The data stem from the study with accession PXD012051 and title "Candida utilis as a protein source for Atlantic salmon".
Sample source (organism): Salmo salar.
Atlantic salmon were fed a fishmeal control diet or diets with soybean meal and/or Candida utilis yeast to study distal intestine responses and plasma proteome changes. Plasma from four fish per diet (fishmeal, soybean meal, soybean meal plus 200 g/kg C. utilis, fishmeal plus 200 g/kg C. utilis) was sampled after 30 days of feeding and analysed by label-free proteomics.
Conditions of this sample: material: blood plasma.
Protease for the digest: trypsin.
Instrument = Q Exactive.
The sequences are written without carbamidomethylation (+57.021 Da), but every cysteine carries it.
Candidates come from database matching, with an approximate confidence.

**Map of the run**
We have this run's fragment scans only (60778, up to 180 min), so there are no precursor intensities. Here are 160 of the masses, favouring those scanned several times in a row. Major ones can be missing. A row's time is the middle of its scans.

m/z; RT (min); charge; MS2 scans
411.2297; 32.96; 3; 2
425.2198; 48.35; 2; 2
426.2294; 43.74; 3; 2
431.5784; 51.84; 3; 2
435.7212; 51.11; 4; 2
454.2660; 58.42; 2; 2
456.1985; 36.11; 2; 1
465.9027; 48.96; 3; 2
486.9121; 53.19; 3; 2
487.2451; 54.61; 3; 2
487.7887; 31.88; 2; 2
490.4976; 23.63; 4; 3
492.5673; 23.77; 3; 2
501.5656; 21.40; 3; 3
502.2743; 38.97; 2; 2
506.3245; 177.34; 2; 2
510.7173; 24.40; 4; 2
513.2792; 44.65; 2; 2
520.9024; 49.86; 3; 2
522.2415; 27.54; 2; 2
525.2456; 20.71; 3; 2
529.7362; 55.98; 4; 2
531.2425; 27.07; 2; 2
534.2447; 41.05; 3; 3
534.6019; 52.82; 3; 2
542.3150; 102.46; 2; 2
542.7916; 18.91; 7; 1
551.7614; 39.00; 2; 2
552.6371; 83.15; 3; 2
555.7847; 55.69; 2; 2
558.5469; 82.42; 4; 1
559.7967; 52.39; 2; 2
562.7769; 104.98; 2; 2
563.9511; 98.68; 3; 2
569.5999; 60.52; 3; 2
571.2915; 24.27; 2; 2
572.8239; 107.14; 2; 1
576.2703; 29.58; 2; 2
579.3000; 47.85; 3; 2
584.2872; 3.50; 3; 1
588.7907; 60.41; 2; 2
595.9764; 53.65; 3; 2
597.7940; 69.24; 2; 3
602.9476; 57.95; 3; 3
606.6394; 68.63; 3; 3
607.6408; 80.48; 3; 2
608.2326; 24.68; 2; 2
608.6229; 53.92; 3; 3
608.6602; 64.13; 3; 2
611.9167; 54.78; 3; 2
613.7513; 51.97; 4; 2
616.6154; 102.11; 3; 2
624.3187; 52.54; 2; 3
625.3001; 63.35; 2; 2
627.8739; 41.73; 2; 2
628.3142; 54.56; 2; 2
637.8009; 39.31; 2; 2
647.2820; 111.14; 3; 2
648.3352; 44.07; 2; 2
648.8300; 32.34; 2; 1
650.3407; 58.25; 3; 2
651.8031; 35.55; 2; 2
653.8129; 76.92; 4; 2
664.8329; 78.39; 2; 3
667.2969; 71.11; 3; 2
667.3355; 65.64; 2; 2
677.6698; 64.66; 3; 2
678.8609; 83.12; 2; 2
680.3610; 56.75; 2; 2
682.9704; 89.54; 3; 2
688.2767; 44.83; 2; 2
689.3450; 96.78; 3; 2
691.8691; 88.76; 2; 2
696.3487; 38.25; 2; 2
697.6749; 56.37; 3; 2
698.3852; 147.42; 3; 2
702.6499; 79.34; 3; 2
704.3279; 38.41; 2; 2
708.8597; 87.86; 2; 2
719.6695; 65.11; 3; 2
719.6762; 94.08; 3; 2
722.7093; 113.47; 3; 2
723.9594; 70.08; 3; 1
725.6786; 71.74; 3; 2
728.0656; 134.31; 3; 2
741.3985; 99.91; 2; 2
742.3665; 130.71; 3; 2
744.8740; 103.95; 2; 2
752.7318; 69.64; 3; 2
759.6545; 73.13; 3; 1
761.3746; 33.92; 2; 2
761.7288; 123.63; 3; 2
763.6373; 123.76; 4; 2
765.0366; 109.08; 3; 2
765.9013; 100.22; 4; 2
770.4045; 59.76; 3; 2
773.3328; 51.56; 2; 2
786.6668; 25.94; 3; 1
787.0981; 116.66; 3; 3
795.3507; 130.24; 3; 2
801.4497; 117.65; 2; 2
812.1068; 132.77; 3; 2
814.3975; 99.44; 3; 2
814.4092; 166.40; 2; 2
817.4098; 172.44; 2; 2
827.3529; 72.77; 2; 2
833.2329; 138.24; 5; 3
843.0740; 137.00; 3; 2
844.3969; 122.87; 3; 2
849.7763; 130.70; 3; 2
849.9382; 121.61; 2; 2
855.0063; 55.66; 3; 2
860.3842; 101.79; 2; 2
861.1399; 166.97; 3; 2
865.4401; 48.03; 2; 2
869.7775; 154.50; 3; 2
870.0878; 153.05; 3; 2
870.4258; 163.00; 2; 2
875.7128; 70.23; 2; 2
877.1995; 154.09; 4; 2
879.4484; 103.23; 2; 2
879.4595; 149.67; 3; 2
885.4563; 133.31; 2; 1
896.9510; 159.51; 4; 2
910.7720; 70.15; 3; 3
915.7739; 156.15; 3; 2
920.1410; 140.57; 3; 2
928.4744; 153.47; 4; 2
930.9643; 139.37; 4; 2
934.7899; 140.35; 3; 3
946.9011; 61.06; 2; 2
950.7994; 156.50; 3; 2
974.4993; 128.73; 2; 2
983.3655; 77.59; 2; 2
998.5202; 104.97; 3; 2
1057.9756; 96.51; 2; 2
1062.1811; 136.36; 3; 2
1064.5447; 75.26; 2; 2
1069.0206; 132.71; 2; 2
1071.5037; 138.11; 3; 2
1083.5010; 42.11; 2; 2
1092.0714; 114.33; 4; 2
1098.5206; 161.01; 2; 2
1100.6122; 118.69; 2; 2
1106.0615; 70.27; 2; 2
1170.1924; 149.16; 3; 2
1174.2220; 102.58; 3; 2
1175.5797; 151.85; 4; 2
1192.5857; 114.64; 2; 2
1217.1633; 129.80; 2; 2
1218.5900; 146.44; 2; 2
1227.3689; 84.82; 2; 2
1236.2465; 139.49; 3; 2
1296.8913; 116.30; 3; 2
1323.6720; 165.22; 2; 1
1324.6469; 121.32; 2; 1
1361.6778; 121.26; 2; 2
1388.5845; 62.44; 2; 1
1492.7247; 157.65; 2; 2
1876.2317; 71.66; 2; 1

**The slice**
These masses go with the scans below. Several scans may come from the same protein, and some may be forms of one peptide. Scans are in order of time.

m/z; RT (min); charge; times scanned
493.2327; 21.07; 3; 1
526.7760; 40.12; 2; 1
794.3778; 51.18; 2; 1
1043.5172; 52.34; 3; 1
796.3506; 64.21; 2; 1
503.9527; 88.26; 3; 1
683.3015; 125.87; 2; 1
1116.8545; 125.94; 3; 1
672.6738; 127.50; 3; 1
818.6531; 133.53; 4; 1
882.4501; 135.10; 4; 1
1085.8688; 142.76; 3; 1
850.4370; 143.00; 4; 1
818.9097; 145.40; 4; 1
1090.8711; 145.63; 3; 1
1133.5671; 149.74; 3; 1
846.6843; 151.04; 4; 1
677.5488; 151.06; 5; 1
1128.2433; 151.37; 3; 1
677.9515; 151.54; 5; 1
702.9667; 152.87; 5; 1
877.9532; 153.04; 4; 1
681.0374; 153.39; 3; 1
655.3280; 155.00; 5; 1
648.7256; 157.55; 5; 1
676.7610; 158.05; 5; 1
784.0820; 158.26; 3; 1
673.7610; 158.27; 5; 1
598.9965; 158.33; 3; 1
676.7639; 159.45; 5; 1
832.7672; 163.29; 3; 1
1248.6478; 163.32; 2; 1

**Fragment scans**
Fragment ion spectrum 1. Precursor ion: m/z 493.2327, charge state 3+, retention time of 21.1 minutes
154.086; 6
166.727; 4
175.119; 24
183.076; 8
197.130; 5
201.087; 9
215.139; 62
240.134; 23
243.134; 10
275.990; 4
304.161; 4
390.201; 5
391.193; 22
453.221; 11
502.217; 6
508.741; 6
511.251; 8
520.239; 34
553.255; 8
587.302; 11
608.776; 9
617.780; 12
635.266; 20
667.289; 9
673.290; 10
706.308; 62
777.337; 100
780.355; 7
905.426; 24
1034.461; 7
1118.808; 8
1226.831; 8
Best candidate: no reliable match

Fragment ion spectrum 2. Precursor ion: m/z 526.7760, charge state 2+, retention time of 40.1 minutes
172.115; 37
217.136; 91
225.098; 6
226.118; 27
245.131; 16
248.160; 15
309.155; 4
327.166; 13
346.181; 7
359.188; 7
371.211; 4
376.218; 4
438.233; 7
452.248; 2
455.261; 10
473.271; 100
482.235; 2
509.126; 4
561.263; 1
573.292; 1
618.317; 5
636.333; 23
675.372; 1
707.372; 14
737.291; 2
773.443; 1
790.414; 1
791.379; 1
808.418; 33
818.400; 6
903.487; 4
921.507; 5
Best candidate: MLTAYPQTK (very high, 99%)
What each peak is: 473.271 is y(4) | 217.136 is a(2) | 808.418 is y(7) | 226.118 is internal PQ | 636.333 is y(5) | 245.131 is b(2) | 248.160 is y(2) | 707.372 is y(6) | 327.166 is internal PQT | 455.261 is y(4)-H2O | 346.181 is b(3) | 359.188 is y(3)-NH3 | 618.317 is y(5)-H2O | 921.507 is y(8) | 309.155 is internal PQT-H2O | 376.218 is y(3) | 903.487 is y(8)-H2O | 452.248 is y(8)-H2O²⁺ | 790.414 is y(7)-H2O

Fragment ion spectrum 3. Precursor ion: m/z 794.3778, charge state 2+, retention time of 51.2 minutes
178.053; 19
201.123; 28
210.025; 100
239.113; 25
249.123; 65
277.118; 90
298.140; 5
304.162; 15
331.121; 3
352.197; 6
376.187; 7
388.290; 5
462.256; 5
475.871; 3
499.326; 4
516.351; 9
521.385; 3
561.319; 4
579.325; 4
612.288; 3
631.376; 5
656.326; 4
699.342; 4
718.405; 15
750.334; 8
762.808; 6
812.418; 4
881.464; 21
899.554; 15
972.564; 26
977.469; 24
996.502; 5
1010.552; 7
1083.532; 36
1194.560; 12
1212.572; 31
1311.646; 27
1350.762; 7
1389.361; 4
Best candidate: FEVESDYSDQIKK (very high, 99%)
What each peak is: 277.118 is b(2) | 249.123 is a(2) | 1083.532 is y(9) | 1212.572 is y(10) | 1311.646 is y(11) | 881.464 is y(7) | 718.405 is y(6) | 1194.560 is y(10)-H2O | 516.351 is y(4) | 376.187 is b(3) | 631.376 is y(5) | 996.502 is y(8) | 388.290 is y(3) | 656.326 is y(11)²⁺ | 499.326 is y(4)-NH3

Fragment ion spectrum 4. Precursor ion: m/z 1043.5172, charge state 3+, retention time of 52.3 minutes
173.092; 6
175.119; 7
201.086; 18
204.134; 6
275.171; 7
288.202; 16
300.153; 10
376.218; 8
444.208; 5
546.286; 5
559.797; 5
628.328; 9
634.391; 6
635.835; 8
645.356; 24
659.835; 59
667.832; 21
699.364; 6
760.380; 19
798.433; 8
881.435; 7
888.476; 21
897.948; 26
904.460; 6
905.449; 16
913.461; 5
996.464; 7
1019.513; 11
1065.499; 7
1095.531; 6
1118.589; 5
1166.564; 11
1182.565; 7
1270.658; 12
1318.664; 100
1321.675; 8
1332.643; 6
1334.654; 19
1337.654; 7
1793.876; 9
Best candidate: not identified

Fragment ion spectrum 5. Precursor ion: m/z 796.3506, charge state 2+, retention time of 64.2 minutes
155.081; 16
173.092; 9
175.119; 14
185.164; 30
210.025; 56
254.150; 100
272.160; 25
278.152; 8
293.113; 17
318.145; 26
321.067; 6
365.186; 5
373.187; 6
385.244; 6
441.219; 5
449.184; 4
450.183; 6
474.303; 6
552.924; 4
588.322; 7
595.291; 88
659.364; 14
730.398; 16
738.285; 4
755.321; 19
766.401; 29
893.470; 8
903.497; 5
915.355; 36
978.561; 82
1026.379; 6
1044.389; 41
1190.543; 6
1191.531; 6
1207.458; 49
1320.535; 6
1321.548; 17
Best candidate: ATVLYECCPGYMK (very high, 99%)
What each peak is: 254.150 is b(3)-H2O | 595.291 is y(5) | 1207.458 is y(9) | 1044.389 is y(8) | 915.355 is y(7) | 318.145 is internal PGY | 272.160 is b(3) | 755.321 is y(6) | 293.113 is internal YE | 155.081 is b(2)-H2O | 173.092 is b(2) | 278.152 is y(2) | 1320.535 is y(10) | 385.244 is b(4) | 321.067 is internal CC | 1026.379 is y(8)-H2O | 441.219 is y(3) | 738.285 is y(6)-NH3 | 449.184 is internal PGYM

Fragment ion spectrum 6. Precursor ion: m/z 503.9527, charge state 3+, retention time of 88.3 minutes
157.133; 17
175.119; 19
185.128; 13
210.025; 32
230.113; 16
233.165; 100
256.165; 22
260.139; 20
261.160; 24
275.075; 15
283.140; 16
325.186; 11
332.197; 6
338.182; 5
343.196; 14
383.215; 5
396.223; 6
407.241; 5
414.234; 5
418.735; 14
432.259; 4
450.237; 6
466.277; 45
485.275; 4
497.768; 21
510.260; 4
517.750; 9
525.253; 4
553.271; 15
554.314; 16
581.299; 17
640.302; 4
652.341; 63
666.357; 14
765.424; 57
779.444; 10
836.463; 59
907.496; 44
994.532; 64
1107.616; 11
Best candidate: FLAALSAALADKYR (very high, 99%)
What each peak is: 233.165 is a(2) | 994.532 is y(9) | 652.341 is y(5) | 836.463 is y(7) | 765.424 is y(6) | 466.277 is y(3) | 907.496 is y(8) | 261.160 is b(2) | 256.165 is internal LAA | 497.768 is y(9)²⁺ | 175.119 is y(1) | 157.133 is internal LA-CO | 581.299 is y(4) | 230.113 is internal SAA | 554.314 is y(10)²⁺ | 343.196 is internal AALS | 418.735 is y(7)²⁺ | 185.128 is internal LA | 1107.616 is y(10) | 332.197 is b(3) | 383.215 is y(6)²⁺ | 338.182 is y(2)

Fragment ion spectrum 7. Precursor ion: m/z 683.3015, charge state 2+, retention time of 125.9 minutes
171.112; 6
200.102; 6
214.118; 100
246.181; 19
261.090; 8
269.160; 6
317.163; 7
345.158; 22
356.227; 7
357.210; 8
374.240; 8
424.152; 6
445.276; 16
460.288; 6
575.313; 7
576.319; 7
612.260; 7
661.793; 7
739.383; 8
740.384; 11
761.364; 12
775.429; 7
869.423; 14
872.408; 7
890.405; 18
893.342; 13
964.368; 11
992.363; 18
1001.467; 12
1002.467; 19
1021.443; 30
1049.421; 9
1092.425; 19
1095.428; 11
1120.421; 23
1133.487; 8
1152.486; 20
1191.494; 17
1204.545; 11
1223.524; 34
Best candidate: NVMMQSMHTMR (high, 90%)
What each peak is: 214.118 is b(2) | 1021.443 is y(8) | 345.158 is b(3) | 1152.486 is y(9) | 890.405 is y(7) | 1191.494 is b(10) | 317.163 is a(3) | 872.408 is y(7)-H2O

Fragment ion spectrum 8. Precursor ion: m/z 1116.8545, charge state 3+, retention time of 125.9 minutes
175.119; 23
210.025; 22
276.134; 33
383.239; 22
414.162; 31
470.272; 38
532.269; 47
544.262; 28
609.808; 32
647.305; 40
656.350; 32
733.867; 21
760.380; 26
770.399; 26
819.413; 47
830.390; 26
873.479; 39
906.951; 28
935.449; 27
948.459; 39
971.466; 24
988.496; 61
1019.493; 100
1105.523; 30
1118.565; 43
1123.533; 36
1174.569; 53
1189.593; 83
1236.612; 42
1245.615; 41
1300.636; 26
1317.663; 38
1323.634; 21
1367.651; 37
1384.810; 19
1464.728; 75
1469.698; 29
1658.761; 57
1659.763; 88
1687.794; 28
Best candidate: LREEIEGSGSYTFFAPSN[Deamidated]DAWDLLDEEVR at M+2 (low, 50%); else LREEIEGSGSYTFFAPSNDAWDLLDEEVR at M+3 (very low, 35%)
What each peak is, assuming the first: 1659.763 is y(14) | 988.496 is y(8) | 1174.569 is y(9) | 532.269 is y(4) | 1245.615 is y(10) | 647.305 is y(5) | 873.479 is y(7) | 1469.698 is b(13) | 1687.794 is b(15) | 760.380 is y(6) | 770.399 is b(6) | 830.390 is y(14)²⁺ | 971.466 is b(9) | 175.119 is y(1)

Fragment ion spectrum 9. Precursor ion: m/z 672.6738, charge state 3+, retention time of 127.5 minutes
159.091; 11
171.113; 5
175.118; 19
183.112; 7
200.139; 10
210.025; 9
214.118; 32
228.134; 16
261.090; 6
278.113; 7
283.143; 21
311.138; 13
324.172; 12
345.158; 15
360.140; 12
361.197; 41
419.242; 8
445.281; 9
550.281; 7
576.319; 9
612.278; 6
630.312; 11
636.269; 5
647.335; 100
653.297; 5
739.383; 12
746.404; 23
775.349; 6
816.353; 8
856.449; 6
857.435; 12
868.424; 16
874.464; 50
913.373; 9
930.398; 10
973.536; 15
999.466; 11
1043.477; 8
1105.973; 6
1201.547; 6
Best candidate: FYIDNYNIVQVPMMLR (very high, 99%)
What each peak is: 647.335 is y(5) | 874.464 is y(7) | 746.404 is y(6) | 283.143 is a(2) | 175.118 is y(1) | 228.134 is internal NI | 973.536 is y(8) | 311.138 is b(2) | 324.172 is y(5)²⁺ | 360.140 is internal PMM | 857.435 is y(7)-NH3 | 739.383 is y(12)²⁺ | 630.312 is y(5)-NH3 | 930.398 is b(7) | 200.139 is internal NI-CO | 913.373 is b(7)-NH3 | 1043.477 is b(8) | 816.353 is b(6) | 419.242 is y(3) | 278.113 is internal NY | 550.281 is y(4) | 636.269 is b(5)-NH3 | 653.297 is b(5)

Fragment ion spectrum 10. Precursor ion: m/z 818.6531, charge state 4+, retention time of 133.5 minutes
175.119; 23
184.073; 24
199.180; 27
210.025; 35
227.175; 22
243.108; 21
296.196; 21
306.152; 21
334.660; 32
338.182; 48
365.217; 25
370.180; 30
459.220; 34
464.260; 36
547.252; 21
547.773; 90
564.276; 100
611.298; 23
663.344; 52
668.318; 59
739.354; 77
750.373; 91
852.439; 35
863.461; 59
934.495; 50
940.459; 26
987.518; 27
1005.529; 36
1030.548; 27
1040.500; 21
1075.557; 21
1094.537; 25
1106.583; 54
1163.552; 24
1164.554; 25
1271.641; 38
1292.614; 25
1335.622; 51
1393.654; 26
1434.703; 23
Best candidate: HGGVIM[Oxidation]GAIGNAVGLMDDLVGGM[Oxidation]SGLSDLHAFK (high, 90%)
What each peak is: 750.373 is y(22)³⁺ | 547.773 is b(12)²⁺ | 739.354 is b(8) | 668.318 is b(7) | 1335.622 is y(13) | 1271.641 is y(13)-CH4SO | 464.260 is b(5) | 852.439 is b(9) | 334.660 is b(7)²⁺ | 370.180 is b(8)²⁺ | 987.518 is y(9) | 1030.548 is b(12)-CH4SO | 365.217 is y(3) | 1094.537 is b(12) | 1434.703 is y(14) | 611.298 is b(6) | 306.152 is b(6)²⁺ | 243.108 is internal GNA

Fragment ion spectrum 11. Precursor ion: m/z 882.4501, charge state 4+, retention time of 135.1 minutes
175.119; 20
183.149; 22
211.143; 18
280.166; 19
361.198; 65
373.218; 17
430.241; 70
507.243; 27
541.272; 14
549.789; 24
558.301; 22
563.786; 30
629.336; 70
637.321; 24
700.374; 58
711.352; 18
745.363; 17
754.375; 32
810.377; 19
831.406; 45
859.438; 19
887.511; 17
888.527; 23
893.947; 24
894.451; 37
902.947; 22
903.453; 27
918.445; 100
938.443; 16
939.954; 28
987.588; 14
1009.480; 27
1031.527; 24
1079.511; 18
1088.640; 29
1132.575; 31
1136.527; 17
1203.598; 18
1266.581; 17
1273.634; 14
Best candidate: KIAGYHDNNIFFSPLSISTAFATLSMAAQGPTR (very high, 99%)
What each peak is: 918.445 is y(9) | 629.336 is y(6) | 430.241 is y(4) | 700.374 is y(7) | 831.406 is y(8) | 894.451 is b(16)-H2O²⁺+i | 754.375 is b(13)²⁺ | 1132.575 is y(11) | 563.786 is b(10)²⁺ | 507.243 is b(9)²⁺ | 903.453 is b(16)²⁺+i | 637.321 is b(11)²⁺ | 893.947 is b(16)-H2O²⁺ | 1031.527 is y(10) | 902.947 is b(16)²⁺ | 183.149 is internal PL-CO | 558.301 is y(5) | 175.119 is y(1) | 859.438 is b(15)²⁺ | 211.143 is internal PL | 373.218 is y(3) | 745.363 is b(13)-H2O²⁺ | 541.272 is y(5)-NH3 | 1273.634 is b(11)

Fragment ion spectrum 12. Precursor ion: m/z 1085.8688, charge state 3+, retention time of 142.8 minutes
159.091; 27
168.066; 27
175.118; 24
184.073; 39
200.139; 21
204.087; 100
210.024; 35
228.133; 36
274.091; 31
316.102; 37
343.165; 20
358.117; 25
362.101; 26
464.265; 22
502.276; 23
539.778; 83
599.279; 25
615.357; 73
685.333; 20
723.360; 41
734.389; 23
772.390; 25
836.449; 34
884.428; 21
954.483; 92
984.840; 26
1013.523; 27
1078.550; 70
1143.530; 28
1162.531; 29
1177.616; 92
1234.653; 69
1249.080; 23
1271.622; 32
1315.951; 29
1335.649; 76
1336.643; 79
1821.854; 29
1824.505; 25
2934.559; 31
Relative to scan 10, the neutral mass is about 16.00 Da lighter. Shared peaks include scan 10's b(5) and y(13). Shifted by that mass, divided by the ion's charge: scan 10's b(8) to 723.360, b(9) to 836.449, b(12) to 1078.550, b(12)²⁺ to 539.778.
Best candidate: HGGVIMGAIGNAVGLMDDLVGGM[Oxidation]SGLSDLHAFK (high, 90%)
What each peak is: 1177.616 is b(13) | 539.778 is b(12)²⁺ | 1336.643 is y(13)+i | 1335.649 is y(13) | 615.357 is y(5) | 1078.550 is b(12) | 1234.653 is b(14) | 723.360 is b(8) | 228.133 is internal AVG | 836.449 is b(9) | 362.101 is internal MDD | 502.276 is y(4) | 464.265 is b(5)

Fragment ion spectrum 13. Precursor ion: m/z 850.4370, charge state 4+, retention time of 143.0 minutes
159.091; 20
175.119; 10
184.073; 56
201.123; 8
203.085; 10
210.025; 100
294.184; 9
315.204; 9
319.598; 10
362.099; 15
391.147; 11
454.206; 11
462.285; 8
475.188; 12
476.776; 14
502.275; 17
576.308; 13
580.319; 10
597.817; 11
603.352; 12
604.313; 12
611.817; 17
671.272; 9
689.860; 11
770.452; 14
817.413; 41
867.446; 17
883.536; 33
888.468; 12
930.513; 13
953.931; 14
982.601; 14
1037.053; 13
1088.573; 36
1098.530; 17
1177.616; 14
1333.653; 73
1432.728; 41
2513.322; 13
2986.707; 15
Best candidate: KHGGVIM[Oxidation]GAIGNAVGLMDDLVGGMSALSDLHAFK at M+1 (high, 85%); else KH[Oxidation]GGVIMGAIGNAVGLMDDLVGGMSALSDLHAFK at M+1 (very low, 5%)
What each peak is, assuming the first: 1333.653 is y(13) | 1432.728 is y(14) | 817.413 is y(7) | 1088.573 is y(10) | 502.275 is y(4) | 611.817 is b(13)²⁺ | 867.446 is b(9) | 362.099 is internal MDD | 576.308 is b(12)²⁺ | 930.513 is y(8) | 475.188 is internal LMDD | 689.860 is b(15)²⁺ | 294.184 is y(2)

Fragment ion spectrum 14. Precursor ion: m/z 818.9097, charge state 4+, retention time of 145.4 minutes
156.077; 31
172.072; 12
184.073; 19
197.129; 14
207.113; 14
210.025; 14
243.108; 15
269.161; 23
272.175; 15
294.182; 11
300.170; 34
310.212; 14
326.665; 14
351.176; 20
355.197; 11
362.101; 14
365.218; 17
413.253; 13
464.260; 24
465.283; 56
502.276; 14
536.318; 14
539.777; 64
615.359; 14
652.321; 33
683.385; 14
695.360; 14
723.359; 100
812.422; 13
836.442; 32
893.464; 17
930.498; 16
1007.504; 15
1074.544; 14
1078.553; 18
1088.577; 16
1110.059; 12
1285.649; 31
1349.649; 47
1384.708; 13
Best candidate: HGGVIMGAIGNAVGLMDDLVGGM[Oxidation]SALSDLHAFK at M+3 (high, 90%)
What each peak is: 723.359 is b(8) | 539.777 is b(12)²⁺ | 1349.649 is y(13) | 652.321 is b(7) | 836.442 is b(9) | 1285.649 is y(13)-CH4SO | 464.260 is b(5) | 351.176 is b(4) | 1078.553 is b(12) | 893.464 is b(10) | 365.218 is y(3) | 930.498 is y(8) | 1088.577 is y(10) | 243.108 is internal GNA | 1007.504 is b(11) | 695.360 is a(8) | 615.359 is y(5) | 362.101 is internal MDD | 326.665 is b(7)²⁺ | 502.276 is y(4) | 172.072 is internal GN | 294.182 is y(2)

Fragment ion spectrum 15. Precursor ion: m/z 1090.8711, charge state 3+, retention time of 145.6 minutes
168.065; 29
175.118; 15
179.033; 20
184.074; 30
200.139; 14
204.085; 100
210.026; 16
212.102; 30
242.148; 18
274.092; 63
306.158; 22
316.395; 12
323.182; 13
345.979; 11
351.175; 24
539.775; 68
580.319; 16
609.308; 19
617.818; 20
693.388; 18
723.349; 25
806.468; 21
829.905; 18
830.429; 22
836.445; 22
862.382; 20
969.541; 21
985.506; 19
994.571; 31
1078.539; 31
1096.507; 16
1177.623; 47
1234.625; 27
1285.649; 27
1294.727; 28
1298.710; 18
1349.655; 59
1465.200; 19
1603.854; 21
Best candidate: HGGVIMGAIGNAVGLMDDLVGGM[Oxidation]SALSDLHAFK at M+1 (low, 55%); else none of these (low, 45%)
What each peak is: 539.775 is b(12)²⁺ | 1349.655 is y(13) | 1177.623 is b(13) | 1078.539 is b(12) | 1234.625 is b(14) | 1285.649 is y(13)-CH4SO | 723.349 is b(8) | 351.175 is b(4) | 836.445 is b(9) | 617.818 is b(14)²⁺ | 609.308 is b(14)-NH3²⁺ | 242.148 is internal GAI | 829.905 is y(16)-H2O²⁺ | 323.182 is a(4)

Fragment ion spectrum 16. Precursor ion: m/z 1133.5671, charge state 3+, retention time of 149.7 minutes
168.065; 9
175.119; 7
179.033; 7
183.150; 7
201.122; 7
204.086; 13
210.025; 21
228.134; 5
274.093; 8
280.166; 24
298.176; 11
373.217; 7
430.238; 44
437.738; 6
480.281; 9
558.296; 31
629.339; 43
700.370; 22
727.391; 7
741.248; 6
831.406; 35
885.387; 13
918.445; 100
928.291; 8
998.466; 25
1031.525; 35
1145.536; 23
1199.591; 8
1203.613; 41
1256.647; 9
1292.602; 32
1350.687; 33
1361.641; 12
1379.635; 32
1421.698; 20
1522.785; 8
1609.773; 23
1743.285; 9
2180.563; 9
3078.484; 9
Relative to scan 11, the neutral mass is about 128.09 Da lighter. The peaks in common include scan 11's y(3), y(4), y(5), y(6), y(7), y(8), y(9) and y(10). Moved by the same mass: scan 11's b(11) to 1145.536 (b(10) here).
Best candidate: IAGYHDNNIFFSPLSISTAFATLSMAAQGPTR (very high, 99%)
What each peak is: 918.445 is y(9) | 430.238 is y(4) | 629.339 is y(6) | 1203.613 is y(12) | 831.406 is y(8) | 1031.525 is y(10) | 1350.687 is y(13) | 1292.602 is b(11) | 1379.635 is b(12) | 558.296 is y(5) | 998.466 is b(9) | 280.166 is internal SPL-H2O | 1145.536 is b(10) | 1609.773 is y(16) | 700.370 is y(7) | 1421.698 is y(14) | 885.387 is b(8) | 1361.641 is b(12)-H2O | 298.176 is internal SPL | 1522.785 is y(15) | 201.122 is internal LS | 175.119 is y(1) | 373.217 is y(3) | 228.134 is internal NI

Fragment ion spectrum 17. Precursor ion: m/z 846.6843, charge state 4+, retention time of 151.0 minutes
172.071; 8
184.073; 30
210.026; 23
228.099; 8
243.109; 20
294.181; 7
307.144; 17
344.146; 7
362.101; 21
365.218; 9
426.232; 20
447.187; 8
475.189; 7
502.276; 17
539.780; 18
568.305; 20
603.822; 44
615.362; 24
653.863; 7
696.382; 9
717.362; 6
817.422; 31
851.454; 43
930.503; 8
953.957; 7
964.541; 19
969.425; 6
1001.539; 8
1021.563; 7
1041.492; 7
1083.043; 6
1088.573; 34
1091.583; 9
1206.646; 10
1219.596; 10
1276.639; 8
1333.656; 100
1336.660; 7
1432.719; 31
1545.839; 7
Against scan 10, the neutral mass is about 112.12 Da heavier. Shared peaks include scan 10's y(3). Moved by the same mass, divided by the ion's charge: scan 10's b(8)²⁺ to 426.232 (b(9)²⁺ here), b(9) to 964.541 (b(10) here), b(12) to 1206.646 (b(13) here), b(12)²⁺ to 603.822 (b(13)²⁺ here).
Best candidate: KHGGVIMGAIGNAVGLMDDLVGGM[Oxidation]SGLSDLHAFK (low, 50%); else KHGGVIMGAIGNAVGLM[Oxidation]DDLVGGMSGLSDLHAFK (low, 40%)
What each peak is, assuming the first: 603.822 is b(13)²⁺ | 851.454 is b(9) | 1432.719 is b(30)-H2O²⁺ | 817.422 is y(7) | 615.362 is y(5) | 362.101 is internal MDD | 568.305 is b(12)²⁺ | 243.109 is internal GNA | 426.232 is b(9)²⁺ | 964.541 is b(10) | 502.276 is y(4) | 1206.646 is b(13) | 365.218 is y(3) | 172.071 is internal GN | 930.503 is y(8) | 344.146 is internal DDL | 475.189 is internal LMDD | 1021.563 is b(11) | 294.181 is y(2)

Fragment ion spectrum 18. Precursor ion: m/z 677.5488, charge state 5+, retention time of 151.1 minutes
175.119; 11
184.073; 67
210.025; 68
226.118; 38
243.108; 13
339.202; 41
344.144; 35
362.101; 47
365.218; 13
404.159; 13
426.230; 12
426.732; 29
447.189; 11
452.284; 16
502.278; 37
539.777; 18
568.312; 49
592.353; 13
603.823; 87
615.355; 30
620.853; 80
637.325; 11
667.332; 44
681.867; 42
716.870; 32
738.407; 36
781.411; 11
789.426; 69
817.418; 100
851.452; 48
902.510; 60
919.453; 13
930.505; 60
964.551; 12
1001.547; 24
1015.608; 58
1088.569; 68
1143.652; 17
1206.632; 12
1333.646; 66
Compared with scan 10, this peptide measures about 112.12 Da heavier. Recurring here: that scan's y(3). Moved by the same mass, divided by the ion's charge: scan 10's b(9) to 964.551 (b(10) here), b(12)²⁺ to 603.823 (b(13)²⁺ here).
Best candidate: KHGGVIMGAIGNAVGLMDDLVGGM[Oxidation]SGLSDLHAFK (low, 60%); else KHGGVIMGAIGNAVGLM[Oxidation]DDLVGGMSGLSDLHAFK (very low, 25%)
What each peak is, assuming the first: 817.418 is y(7) | 603.823 is b(13)²⁺ | 930.505 is y(8) | 568.312 is b(12)²⁺ | 851.452 is b(9) | 362.101 is internal MDD | 681.867 is b(15)²⁺ | 502.278 is y(4) | 738.407 is b(16)²⁺ | 344.144 is internal DDL | 615.355 is y(5) | 592.353 is b(6) | 243.108 is internal GNA | 365.218 is y(3) | 1206.632 is b(13) | 964.551 is b(10) | 426.230 is b(9)²⁺
Probably mixed in: IPQLIAEIMGLR, charge 2, m/z 677.40; its peaks: 175.119 is y(1) | 339.202 is b(3) | 452.284 is b(4) | 789.426 is y(7) | 902.510 is y(8) | 1143.652 is y(10)

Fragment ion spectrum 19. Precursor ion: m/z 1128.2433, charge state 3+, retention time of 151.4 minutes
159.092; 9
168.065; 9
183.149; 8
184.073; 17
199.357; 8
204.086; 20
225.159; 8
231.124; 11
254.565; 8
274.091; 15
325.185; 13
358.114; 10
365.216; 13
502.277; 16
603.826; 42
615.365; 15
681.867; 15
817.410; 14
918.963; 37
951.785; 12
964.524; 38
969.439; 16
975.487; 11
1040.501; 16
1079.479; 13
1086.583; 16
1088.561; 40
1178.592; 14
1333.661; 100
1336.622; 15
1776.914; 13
Best candidate: KHGGVIMGAIGNAVGLMDDLVGGMSALSDLHAFK at M+1 (high, 90%)
What each peak is: 1333.661 is y(13) | 603.826 is b(13)²⁺ | 1088.561 is y(10) | 964.524 is b(10) | 918.963 is b(19)²⁺ | 502.277 is y(4) | 681.867 is b(15)²⁺ | 615.365 is y(5) | 817.410 is y(7) | 365.216 is y(3) | 975.487 is b(20)²⁺

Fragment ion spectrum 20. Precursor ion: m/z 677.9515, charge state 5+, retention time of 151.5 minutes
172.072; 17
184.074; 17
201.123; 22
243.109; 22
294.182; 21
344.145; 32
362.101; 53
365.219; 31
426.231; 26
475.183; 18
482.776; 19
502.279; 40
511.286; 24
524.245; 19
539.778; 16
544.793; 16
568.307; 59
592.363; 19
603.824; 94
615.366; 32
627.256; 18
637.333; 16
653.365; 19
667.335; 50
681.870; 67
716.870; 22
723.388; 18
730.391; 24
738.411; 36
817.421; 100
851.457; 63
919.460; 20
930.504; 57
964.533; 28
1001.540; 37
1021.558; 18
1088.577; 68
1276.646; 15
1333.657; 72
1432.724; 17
Best candidate: KHGGVIMGAIGNAVGLMDDLVGGM[Oxidation]SGLSDLHAFK at M+2 (moderate, 65%); else KHGGVIMGAIGNAVGLM[Oxidation]DDLVGGMSGLSDLHAFK at M+2 (very low, 20%)
What each peak is, assuming the first: 817.421 is y(7) | 603.824 is b(13)²⁺ | 681.870 is b(15)²⁺ | 851.457 is b(9) | 568.307 is b(12)²⁺ | 930.504 is y(8) | 362.101 is internal MDD | 502.279 is y(4) | 738.411 is b(16)²⁺ | 344.145 is internal DDL | 615.366 is y(5) | 365.219 is y(3) | 964.533 is b(10) | 426.231 is b(9)²⁺ | 730.391 is y(6) | 511.286 is b(11)²⁺ | 201.123 is internal LS | 243.109 is internal GNA | 294.182 is y(2) | 482.776 is b(10)²⁺ | 592.363 is b(6) | 653.365 is b(14)²⁺ | 1021.558 is b(11) | 723.388 is b(7) | 1432.724 is b(30)-H2O²⁺ | 172.072 is internal GN

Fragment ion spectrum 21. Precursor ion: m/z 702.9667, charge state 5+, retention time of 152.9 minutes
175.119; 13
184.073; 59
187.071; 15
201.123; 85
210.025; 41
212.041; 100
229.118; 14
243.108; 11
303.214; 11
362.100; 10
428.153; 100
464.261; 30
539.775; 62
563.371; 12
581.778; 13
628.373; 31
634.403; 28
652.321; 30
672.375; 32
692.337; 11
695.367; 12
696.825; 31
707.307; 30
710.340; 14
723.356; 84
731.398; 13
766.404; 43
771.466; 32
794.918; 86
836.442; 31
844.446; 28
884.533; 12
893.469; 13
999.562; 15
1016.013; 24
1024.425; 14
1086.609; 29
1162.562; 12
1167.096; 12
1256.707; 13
Best candidate: HGGVIMGAIGNAVGLMDDLVGGMSGLSDLHAFKLR at M+2 (very high, 98%)
What each peak is: 794.918 is y(15)²⁺ | 201.123 is internal LS | 723.356 is b(8) | 539.775 is b(12)²⁺ | 766.404 is y(14)²⁺ | 771.466 is y(6) | 672.375 is y(12)²⁺ | 836.442 is b(9) | 652.321 is b(7) | 464.261 is b(5) | 1086.609 is y(9) | 844.446 is y(16)²⁺ | 634.403 is y(5) | 1016.013 is y(19)²⁺ | 999.562 is y(8) | 229.118 is internal DL | 1256.707 is y(11) | 175.119 is y(1) | 893.469 is b(10) | 695.367 is a(8) | 563.371 is y(4) | 884.533 is y(7) | 243.108 is internal GNA | 362.100 is internal MDD

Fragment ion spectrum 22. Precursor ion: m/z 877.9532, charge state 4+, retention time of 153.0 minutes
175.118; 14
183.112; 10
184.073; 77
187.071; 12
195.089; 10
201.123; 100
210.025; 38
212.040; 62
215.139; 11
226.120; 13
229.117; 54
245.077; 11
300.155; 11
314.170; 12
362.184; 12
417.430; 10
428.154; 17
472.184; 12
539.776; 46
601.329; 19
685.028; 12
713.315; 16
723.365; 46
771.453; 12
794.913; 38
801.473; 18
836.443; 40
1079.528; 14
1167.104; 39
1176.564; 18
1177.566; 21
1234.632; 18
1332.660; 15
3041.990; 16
Against scan 12, the neutral mass is about 253.20 Da heavier. Recurring here: that scan's b(8), b(9), b(12)²⁺ and b(14).
Best candidate: HGGVIMGAIGNAVGLMDDLVGGMSGLSDLHAFKLR (low, 60%); else none of these (low, 40%)
What each peak is: 539.776 is b(12)²⁺ | 723.365 is b(8) | 836.443 is b(9) | 794.913 is y(15)²⁺ | 1234.632 is b(14) | 175.118 is y(1) | 362.184 is b(8)²⁺ | 771.453 is y(6) | 195.089 is b(2)

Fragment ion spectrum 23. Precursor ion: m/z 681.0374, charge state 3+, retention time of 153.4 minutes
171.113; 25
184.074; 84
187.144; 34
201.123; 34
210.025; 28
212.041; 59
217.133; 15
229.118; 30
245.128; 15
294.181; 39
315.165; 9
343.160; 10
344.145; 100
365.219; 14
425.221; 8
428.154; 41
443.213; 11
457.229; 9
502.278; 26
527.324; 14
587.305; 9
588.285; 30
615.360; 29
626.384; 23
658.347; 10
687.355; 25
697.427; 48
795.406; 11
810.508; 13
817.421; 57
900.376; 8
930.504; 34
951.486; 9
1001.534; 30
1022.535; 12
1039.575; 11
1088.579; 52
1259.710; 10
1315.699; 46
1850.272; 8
Best candidate: GLIDDLVGGLSALSDLHAFK (very high, 99%)
What each peak is: 344.145 is internal IDD | 817.421 is y(7) | 1088.579 is y(10) | 1315.699 is y(13) | 294.181 is y(2) | 930.504 is y(8) | 1001.534 is y(9) | 615.360 is y(5) | 502.278 is y(4) | 171.113 is b(2) | 365.219 is y(3) | 443.213 is internal DDLV | 658.347 is y(13)²⁺ | 457.229 is internal LIDD | 315.165 is internal GGLS

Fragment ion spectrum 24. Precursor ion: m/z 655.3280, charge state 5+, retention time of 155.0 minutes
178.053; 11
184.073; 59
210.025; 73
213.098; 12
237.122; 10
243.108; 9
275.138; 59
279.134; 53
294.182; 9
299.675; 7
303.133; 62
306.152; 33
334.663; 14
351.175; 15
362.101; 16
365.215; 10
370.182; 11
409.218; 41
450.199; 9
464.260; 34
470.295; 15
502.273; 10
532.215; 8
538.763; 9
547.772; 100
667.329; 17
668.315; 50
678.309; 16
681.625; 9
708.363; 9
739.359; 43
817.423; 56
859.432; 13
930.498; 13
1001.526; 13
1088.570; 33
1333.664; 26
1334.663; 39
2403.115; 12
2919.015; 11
Best candidate: HGGVIM[Oxidation]GAIGNAVGLMDDLVGGMSALSDLHAFK at M+3 (high, 90%)
What each peak is: 547.772 is b(12)²⁺ | 817.423 is y(7) | 668.315 is b(7) | 739.359 is b(8) | 409.218 is y(7)²⁺ | 1334.663 is y(13)+i | 464.260 is b(5) | 306.152 is b(6)²⁺ | 1088.570 is y(10) | 1333.664 is y(13) | 667.329 is y(13)²⁺ | 362.101 is internal MDD | 351.175 is b(4) | 334.663 is b(7)²⁺ | 1001.526 is y(9) | 930.498 is y(8) | 370.182 is b(8)²⁺ | 502.273 is y(4) | 365.215 is y(3) | 708.363 is y(14)-NH3²⁺ | 294.182 is y(2) | 538.763 is b(12)-H2O²⁺ | 243.108 is internal GNA | 299.675 is y(5)-NH3²⁺

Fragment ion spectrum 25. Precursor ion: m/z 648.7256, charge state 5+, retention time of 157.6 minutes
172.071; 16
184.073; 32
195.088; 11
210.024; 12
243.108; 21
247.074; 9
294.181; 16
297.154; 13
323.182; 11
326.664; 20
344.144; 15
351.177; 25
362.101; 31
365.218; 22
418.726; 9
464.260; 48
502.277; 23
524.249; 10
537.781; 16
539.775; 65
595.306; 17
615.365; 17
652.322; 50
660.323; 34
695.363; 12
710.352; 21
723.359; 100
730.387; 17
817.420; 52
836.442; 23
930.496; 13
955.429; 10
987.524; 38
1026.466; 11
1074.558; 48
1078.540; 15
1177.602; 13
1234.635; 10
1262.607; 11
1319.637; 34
Compared with scan 12, the neutral mass is about 15.99 Da lighter. Shared peaks include scan 12's b(8), b(9), b(12), b(12)²⁺, b(13), b(14), y(4) and y(5). Shifted by that mass: scan 12's y(13) to 1319.637.
Best candidate: HGGVIMGAIGNAVGLMDDLVGGMSGLSDLHAFK (very high, 99%)
What each peak is: 723.359 is b(8) | 539.775 is b(12)²⁺ | 817.420 is y(7) | 652.322 is b(7) | 1074.558 is y(10) | 464.260 is b(5) | 987.524 is y(9) | 1319.637 is y(13) | 660.323 is y(13)²⁺ | 362.101 is internal MDD | 351.177 is b(4) | 836.442 is b(9) | 502.277 is y(4) | 365.218 is y(3) | 243.108 is internal GNA | 326.664 is b(7)²⁺ | 595.306 is b(6) | 730.387 is y(6) | 615.365 is y(5) | 294.181 is y(2) | 537.781 is y(10)²⁺ | 172.071 is internal GN | 344.144 is internal DDL | 1078.540 is b(12) | 930.496 is y(8) | 1177.602 is b(13) | 695.363 is a(8) | 195.088 is b(2) | 1262.607 is y(12) | 323.182 is a(4) | 1234.635 is b(14) | 418.726 is b(9)²⁺ | 247.074 is internal MD

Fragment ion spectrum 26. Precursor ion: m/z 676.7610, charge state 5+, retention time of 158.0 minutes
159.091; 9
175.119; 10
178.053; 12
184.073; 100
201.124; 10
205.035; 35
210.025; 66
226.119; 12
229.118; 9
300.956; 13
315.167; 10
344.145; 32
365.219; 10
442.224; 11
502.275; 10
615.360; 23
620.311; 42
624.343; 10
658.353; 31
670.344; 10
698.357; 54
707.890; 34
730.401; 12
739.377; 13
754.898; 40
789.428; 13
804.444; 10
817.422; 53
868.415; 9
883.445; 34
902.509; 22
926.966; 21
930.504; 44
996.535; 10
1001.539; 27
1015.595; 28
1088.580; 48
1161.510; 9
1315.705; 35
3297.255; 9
Best candidate: KHGSTIM[Oxidation]GAIGNAVGVIDDLVGGLSALSDLHAFK (high, 90%)
What each peak is: 817.422 is y(7) | 1088.580 is y(10) | 930.504 is y(8) | 1315.705 is y(13) | 707.890 is y(14)²⁺ | 344.145 is internal IDD | 658.353 is y(13)²⁺ | 1001.539 is y(9) | 615.360 is y(5) | 926.966 is b(19)²⁺ | 730.401 is y(6) | 365.219 is y(3) | 502.275 is y(4) | 624.343 is b(6) | 315.167 is internal GGLS

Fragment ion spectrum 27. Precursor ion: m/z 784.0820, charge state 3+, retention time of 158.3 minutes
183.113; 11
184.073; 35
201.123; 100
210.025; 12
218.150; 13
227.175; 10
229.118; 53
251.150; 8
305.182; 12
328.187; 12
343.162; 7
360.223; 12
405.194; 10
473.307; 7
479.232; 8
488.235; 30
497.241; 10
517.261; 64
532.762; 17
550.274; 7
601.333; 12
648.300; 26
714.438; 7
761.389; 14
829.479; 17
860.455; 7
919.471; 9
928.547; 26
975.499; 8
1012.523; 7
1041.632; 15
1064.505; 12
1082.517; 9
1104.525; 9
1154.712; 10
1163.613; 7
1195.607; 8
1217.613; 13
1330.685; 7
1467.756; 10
Best candidate: DIVTANGVIHLIDEVLMPDSAK (very high, 99%)
What each peak is: 201.123 is a(2) | 517.261 is y(5) | 229.118 is b(2) | 648.300 is y(6) | 761.389 is y(7) | 1217.613 is y(11) | 218.150 is y(2) | 305.182 is y(3) | 328.187 is b(3) | 227.175 is internal LI | 1467.756 is y(13) | 1104.525 is y(10) | 251.150 is internal IH | 860.455 is y(8) | 1330.685 is y(12)

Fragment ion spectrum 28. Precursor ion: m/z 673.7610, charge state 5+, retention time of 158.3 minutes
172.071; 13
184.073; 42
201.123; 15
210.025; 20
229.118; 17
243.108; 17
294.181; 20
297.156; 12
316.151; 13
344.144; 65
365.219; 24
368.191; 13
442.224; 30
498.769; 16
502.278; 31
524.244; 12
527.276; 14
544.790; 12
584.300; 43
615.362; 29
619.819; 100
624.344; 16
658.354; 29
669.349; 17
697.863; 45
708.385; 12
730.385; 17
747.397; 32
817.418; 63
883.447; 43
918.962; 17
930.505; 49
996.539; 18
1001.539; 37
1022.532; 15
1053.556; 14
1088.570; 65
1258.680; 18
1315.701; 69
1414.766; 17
Best candidate: KHGSTIMGAIGNAVGVIDDLVGGLSALSDLHAFK at M+1 (very high, 99%)
What each peak is: 619.819 is b(13)²⁺ | 1315.701 is y(13) | 1088.570 is y(10) | 344.144 is internal IDD | 817.418 is y(7) | 930.505 is y(8) | 697.863 is b(15)²⁺ | 883.447 is b(9) | 584.300 is b(12)²⁺ | 1001.539 is y(9) | 747.397 is b(16)²⁺ | 502.278 is y(4) | 442.224 is b(9)²⁺ | 658.354 is y(13)²⁺ | 615.362 is y(5) | 365.219 is y(3) | 294.181 is y(2) | 1258.680 is y(12) | 996.539 is b(10) | 229.118 is internal ID | 918.962 is b(19)²⁺ | 1414.766 is y(14) | 243.108 is internal GNA | 669.349 is b(14)²⁺ | 730.385 is y(6) | 624.344 is b(6) | 498.769 is b(10)²⁺ | 201.123 is internal LS | 527.276 is b(11)²⁺ | 1053.556 is b(11) | 172.071 is internal GN | 316.151 is internal LSD | 544.790 is y(10)²⁺

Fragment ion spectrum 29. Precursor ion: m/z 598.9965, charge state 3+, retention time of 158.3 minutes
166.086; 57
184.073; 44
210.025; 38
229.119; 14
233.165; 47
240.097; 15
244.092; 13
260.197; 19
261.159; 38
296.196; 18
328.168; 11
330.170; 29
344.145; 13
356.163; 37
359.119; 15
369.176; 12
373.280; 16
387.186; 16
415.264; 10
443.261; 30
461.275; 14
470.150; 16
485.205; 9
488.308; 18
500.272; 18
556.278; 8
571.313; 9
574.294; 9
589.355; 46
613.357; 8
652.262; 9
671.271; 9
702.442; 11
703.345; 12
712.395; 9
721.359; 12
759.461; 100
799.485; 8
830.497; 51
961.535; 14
Best candidate: IFLSLMEMAGLTDLLK (very high, 99%)
What each peak is: 759.461 is y(7) | 830.497 is y(8) | 233.165 is a(2) | 589.355 is y(5) | 261.159 is b(2) | 443.261 is b(4)-H2O | 260.197 is y(2) | 488.308 is y(4) | 373.280 is y(3) | 387.186 is internal GLTD | 461.275 is b(4) | 961.535 is y(9) | 229.119 is internal DL | 702.442 is y(6)

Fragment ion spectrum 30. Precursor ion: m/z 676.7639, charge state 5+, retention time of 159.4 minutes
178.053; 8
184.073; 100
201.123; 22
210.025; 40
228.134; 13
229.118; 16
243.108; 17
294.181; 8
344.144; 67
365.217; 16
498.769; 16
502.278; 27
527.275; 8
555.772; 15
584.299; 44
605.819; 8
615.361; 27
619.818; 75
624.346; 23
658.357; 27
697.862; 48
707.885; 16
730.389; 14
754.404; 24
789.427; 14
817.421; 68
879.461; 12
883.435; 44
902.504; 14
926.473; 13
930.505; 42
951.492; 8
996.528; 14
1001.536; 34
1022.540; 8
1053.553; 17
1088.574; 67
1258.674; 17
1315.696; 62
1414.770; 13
Same precursor as scan 26. Shared peaks include scan 26's y(6), y(7), y(8), y(9), y(10), y(13), y(13)²⁺ and y(14)²⁺.
Best candidate: KHGSTIM[Oxidation]GAIGNAVGVIDDLVGGLSALSDLHAFK (high, 90%)
What each peak is: 817.421 is y(7) | 1088.574 is y(10) | 344.144 is internal IDD | 1315.696 is y(13) | 930.505 is y(8) | 1001.536 is y(9) | 615.361 is y(5) | 502.278 is y(4) | 658.357 is y(13)²⁺ | 624.346 is b(6) | 201.123 is internal LS | 243.108 is internal GNA | 1258.674 is y(12) | 365.217 is y(3) | 229.118 is internal ID | 707.885 is y(14)²⁺ | 730.389 is y(6) | 228.134 is internal AVG | 1414.770 is y(14) | 879.461 is y(17)²⁺ | 294.181 is y(2)

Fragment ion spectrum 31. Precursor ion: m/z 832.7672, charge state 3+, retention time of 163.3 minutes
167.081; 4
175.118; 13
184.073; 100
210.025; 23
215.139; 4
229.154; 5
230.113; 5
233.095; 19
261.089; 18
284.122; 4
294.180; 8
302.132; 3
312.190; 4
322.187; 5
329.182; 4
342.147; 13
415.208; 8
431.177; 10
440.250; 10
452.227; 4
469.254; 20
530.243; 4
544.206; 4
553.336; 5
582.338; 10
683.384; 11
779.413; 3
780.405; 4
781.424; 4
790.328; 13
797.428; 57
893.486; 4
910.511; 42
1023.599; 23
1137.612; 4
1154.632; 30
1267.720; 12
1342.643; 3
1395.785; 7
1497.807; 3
Best candidate: EMVSDLDPLTQLMLINTIFFR (very high, 99%)
What each peak is: 797.428 is y(6) | 910.511 is y(7) | 1154.632 is y(9) | 1023.599 is y(8) | 469.254 is y(3) | 233.095 is a(2) | 261.089 is b(2) | 342.147 is b(3)-H2O | 175.118 is y(1) | 790.328 is b(7) | 1267.720 is y(10) | 683.384 is y(5) | 431.177 is internal SDLD | 582.338 is y(4) | 440.250 is internal PLTQ | 294.180 is internal PLT-H2O | 1395.785 is y(11) | 322.187 is y(2) | 230.113 is internal TQ | 553.336 is internal PLTQL | 329.182 is internal INT | 544.206 is b(5)-H2O | 452.227 is y(3)-NH3 | 780.405 is y(6)-NH3 | 215.139 is internal LT | 893.486 is y(7)-NH3 | 312.190 is internal PLT | 1137.612 is y(9)-NH3 | 284.122 is internal VSD-H2O | 1342.643 is b(12) | 302.132 is internal VSD | 779.413 is y(6)-H2O

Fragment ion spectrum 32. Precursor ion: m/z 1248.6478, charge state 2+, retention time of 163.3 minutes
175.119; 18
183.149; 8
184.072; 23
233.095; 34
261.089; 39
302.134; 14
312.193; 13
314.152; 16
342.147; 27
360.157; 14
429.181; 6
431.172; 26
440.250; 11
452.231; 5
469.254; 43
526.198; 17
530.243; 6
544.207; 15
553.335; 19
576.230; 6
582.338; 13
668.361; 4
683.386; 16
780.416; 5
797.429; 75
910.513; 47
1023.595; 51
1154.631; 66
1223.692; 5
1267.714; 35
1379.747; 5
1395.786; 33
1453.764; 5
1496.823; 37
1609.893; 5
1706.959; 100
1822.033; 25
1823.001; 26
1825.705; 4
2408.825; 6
The same neutral mass as scan 31, at another charge and at about the same time. Shared peaks include scan 31's y(4), y(5), y(6), y(7), y(8), y(9), y(10) and y(11).
Best candidate: EMVSDLDPLTQLMLINTIFFR (very high, 99%)
What each peak is: 1706.959 is y(14) | 797.429 is y(6) | 1154.631 is y(9) | 1023.595 is y(8) | 910.513 is y(7) | 469.254 is y(3) | 261.089 is b(2) | 1496.823 is y(12) | 1267.714 is y(10) | 233.095 is a(2) | 1395.786 is y(11) | 342.147 is b(3)-H2O | 431.172 is internal SDLD | 553.335 is internal PLTQL | 175.119 is y(1) | 683.386 is y(5) | 544.207 is b(5)-H2O | 302.134 is internal VSD | 360.157 is b(3) | 582.338 is y(4) | 312.193 is internal PLT | 440.250 is internal PLTQ | 429.181 is b(4)-H2O | 452.231 is y(3)-NH3

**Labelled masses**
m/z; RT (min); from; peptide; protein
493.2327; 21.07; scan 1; no label; -
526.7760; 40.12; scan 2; MLTAYPQTK; hba (or a close relative)
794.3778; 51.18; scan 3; FEVESDYSDQIKK; Protein Z-dependent protease inhibitor isoform X1 (A0A1S3QUH2)
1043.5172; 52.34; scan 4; no label; -
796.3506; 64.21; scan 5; ATVLYECCPGYMK; Periostin isoform X1 (A0A1S3T049)
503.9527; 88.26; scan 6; FLAALSAALADKYR; hba (or a close relative)
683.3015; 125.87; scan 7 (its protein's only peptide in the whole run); NVMMQSMHTMR; Ubiquitin carboxyl-terminal hydrolase (A0A1S3NWV1) (rests on one peptide)
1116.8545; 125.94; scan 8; LREEIEGSGSYTFFAPSN[Deamidated]DAWDLLDEEVR at M+2 (uncertain); Periostin isoform X1 (A0A1S3T049)
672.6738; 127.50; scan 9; FYIDNYNIVQVPMMLR; Protein Z-dependent protease inhibitor isoform X1 (A0A1S3QUH2)
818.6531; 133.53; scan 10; HGGVIM[Oxidation]GAIGNAVGLMDDLVGGM[Oxidation]SGLSDLHAFK; hba (or a close relative)
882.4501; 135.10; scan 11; KIAGYHDNNIFFSPLSISTAFATLSMAAQGPTR; Protein Z-dependent protease inhibitor isoform X1 (A0A1S3QUH2)
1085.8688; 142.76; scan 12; HGGVIMGAIGNAVGLMDDLVGGM[Oxidation]SGLSDLHAFK; hba (or a close relative)
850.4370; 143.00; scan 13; KHGGVIM[Oxidation]GAIGNAVGLMDDLVGGMSALSDLHAFK at M+1 (site uncertain); a variant or close relative of hba
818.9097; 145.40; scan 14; HGGVIMGAIGNAVGLMDDLVGGM[Oxidation]SALSDLHAFK at M+3; a variant or close relative of hba
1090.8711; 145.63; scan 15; HGGVIMGAIGNAVGLMDDLVGGM[Oxidation]SALSDLHAFK at M+1 (uncertain); a variant or close relative of hba, if the peptide is right
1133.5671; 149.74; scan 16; IAGYHDNNIFFSPLSISTAFATLSMAAQGPTR; Protein Z-dependent protease inhibitor isoform X1 (A0A1S3QUH2)
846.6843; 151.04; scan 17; KHGGVIMGAIGNAVGLMDDLVGGM[Oxidation]SGLSDLHAFK (site uncertain); hba (or a close relative)
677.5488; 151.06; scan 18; KHGGVIMGAIGNAVGLMDDLVGGM[Oxidation]SGLSDLHAFK (site uncertain); hba (or a close relative)
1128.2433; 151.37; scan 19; KHGGVIMGAIGNAVGLMDDLVGGMSALSDLHAFK at M+1; a variant or close relative of hba
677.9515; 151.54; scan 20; KHGGVIMGAIGNAVGLMDDLVGGM[Oxidation]SGLSDLHAFK at M+2 (site uncertain); hba (or a close relative)
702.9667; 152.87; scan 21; HGGVIMGAIGNAVGLMDDLVGGMSGLSDLHAFKLR at M+2; hba (or a close relative)
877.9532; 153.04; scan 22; HGGVIMGAIGNAVGLMDDLVGGMSGLSDLHAFKLR (uncertain); hba (or a close relative), if the peptide is right
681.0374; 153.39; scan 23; GLIDDLVGGLSALSDLHAFK; a variant or close relative of hba
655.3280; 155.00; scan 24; HGGVIM[Oxidation]GAIGNAVGLMDDLVGGMSALSDLHAFK at M+3; a variant or close relative of hba
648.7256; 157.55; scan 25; HGGVIMGAIGNAVGLMDDLVGGMSGLSDLHAFK; hba (or a close relative)
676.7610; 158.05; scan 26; KHGSTIM[Oxidation]GAIGNAVGVIDDLVGGLSALSDLHAFK; a variant or close relative of hba
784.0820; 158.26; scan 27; DIVTANGVIHLIDEVLMPDSAK; Periostin isoform X1 (A0A1S3T049)
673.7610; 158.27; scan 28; KHGSTIMGAIGNAVGVIDDLVGGLSALSDLHAFK at M+1; a variant or close relative of hba
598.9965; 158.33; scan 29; IFLSLMEMAGLTDLLK; Periostin isoform X1 (A0A1S3T049)
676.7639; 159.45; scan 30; KHGSTIM[Oxidation]GAIGNAVGVIDDLVGGLSALSDLHAFK; a variant or close relative of hba
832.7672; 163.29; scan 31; EMVSDLDPLTQLMLINTIFFR; Protein Z-dependent protease inhibitor isoform X1 (A0A1S3QUH2)
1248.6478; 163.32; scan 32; EMVSDLDPLTQLMLINTIFFR; Protein Z-dependent protease inhibitor isoform X1 (A0A1S3QUH2)

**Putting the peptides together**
- Scans 2, 6, 10, 12, 13, 14, 17, 18, 19, 20, 21, 23, 24, 25, 26, 28 and 30: 9 peptides of Hemoglobin subunit alpha (hba, P11251) or of its close relatives. Scans 15 and 22 may belong here too.
- Scans 3, 9, 11, 16, 31 and 32: 5 peptides of Protein Z-dependent protease inhibitor isoform X1 (LOC106596263, A0A1S3QUH2). These scans cover residues 47-79, 131-143, 178-198 and 215-230 of its 405 residues.
- Scans 5, 8, 27 and 29: 4 peptides of Periostin isoform X1 (LOC106612876, A0A1S3T049). These scans cover residues 73-85, 122-150, 354-375 and 515-530 of its 825 residues.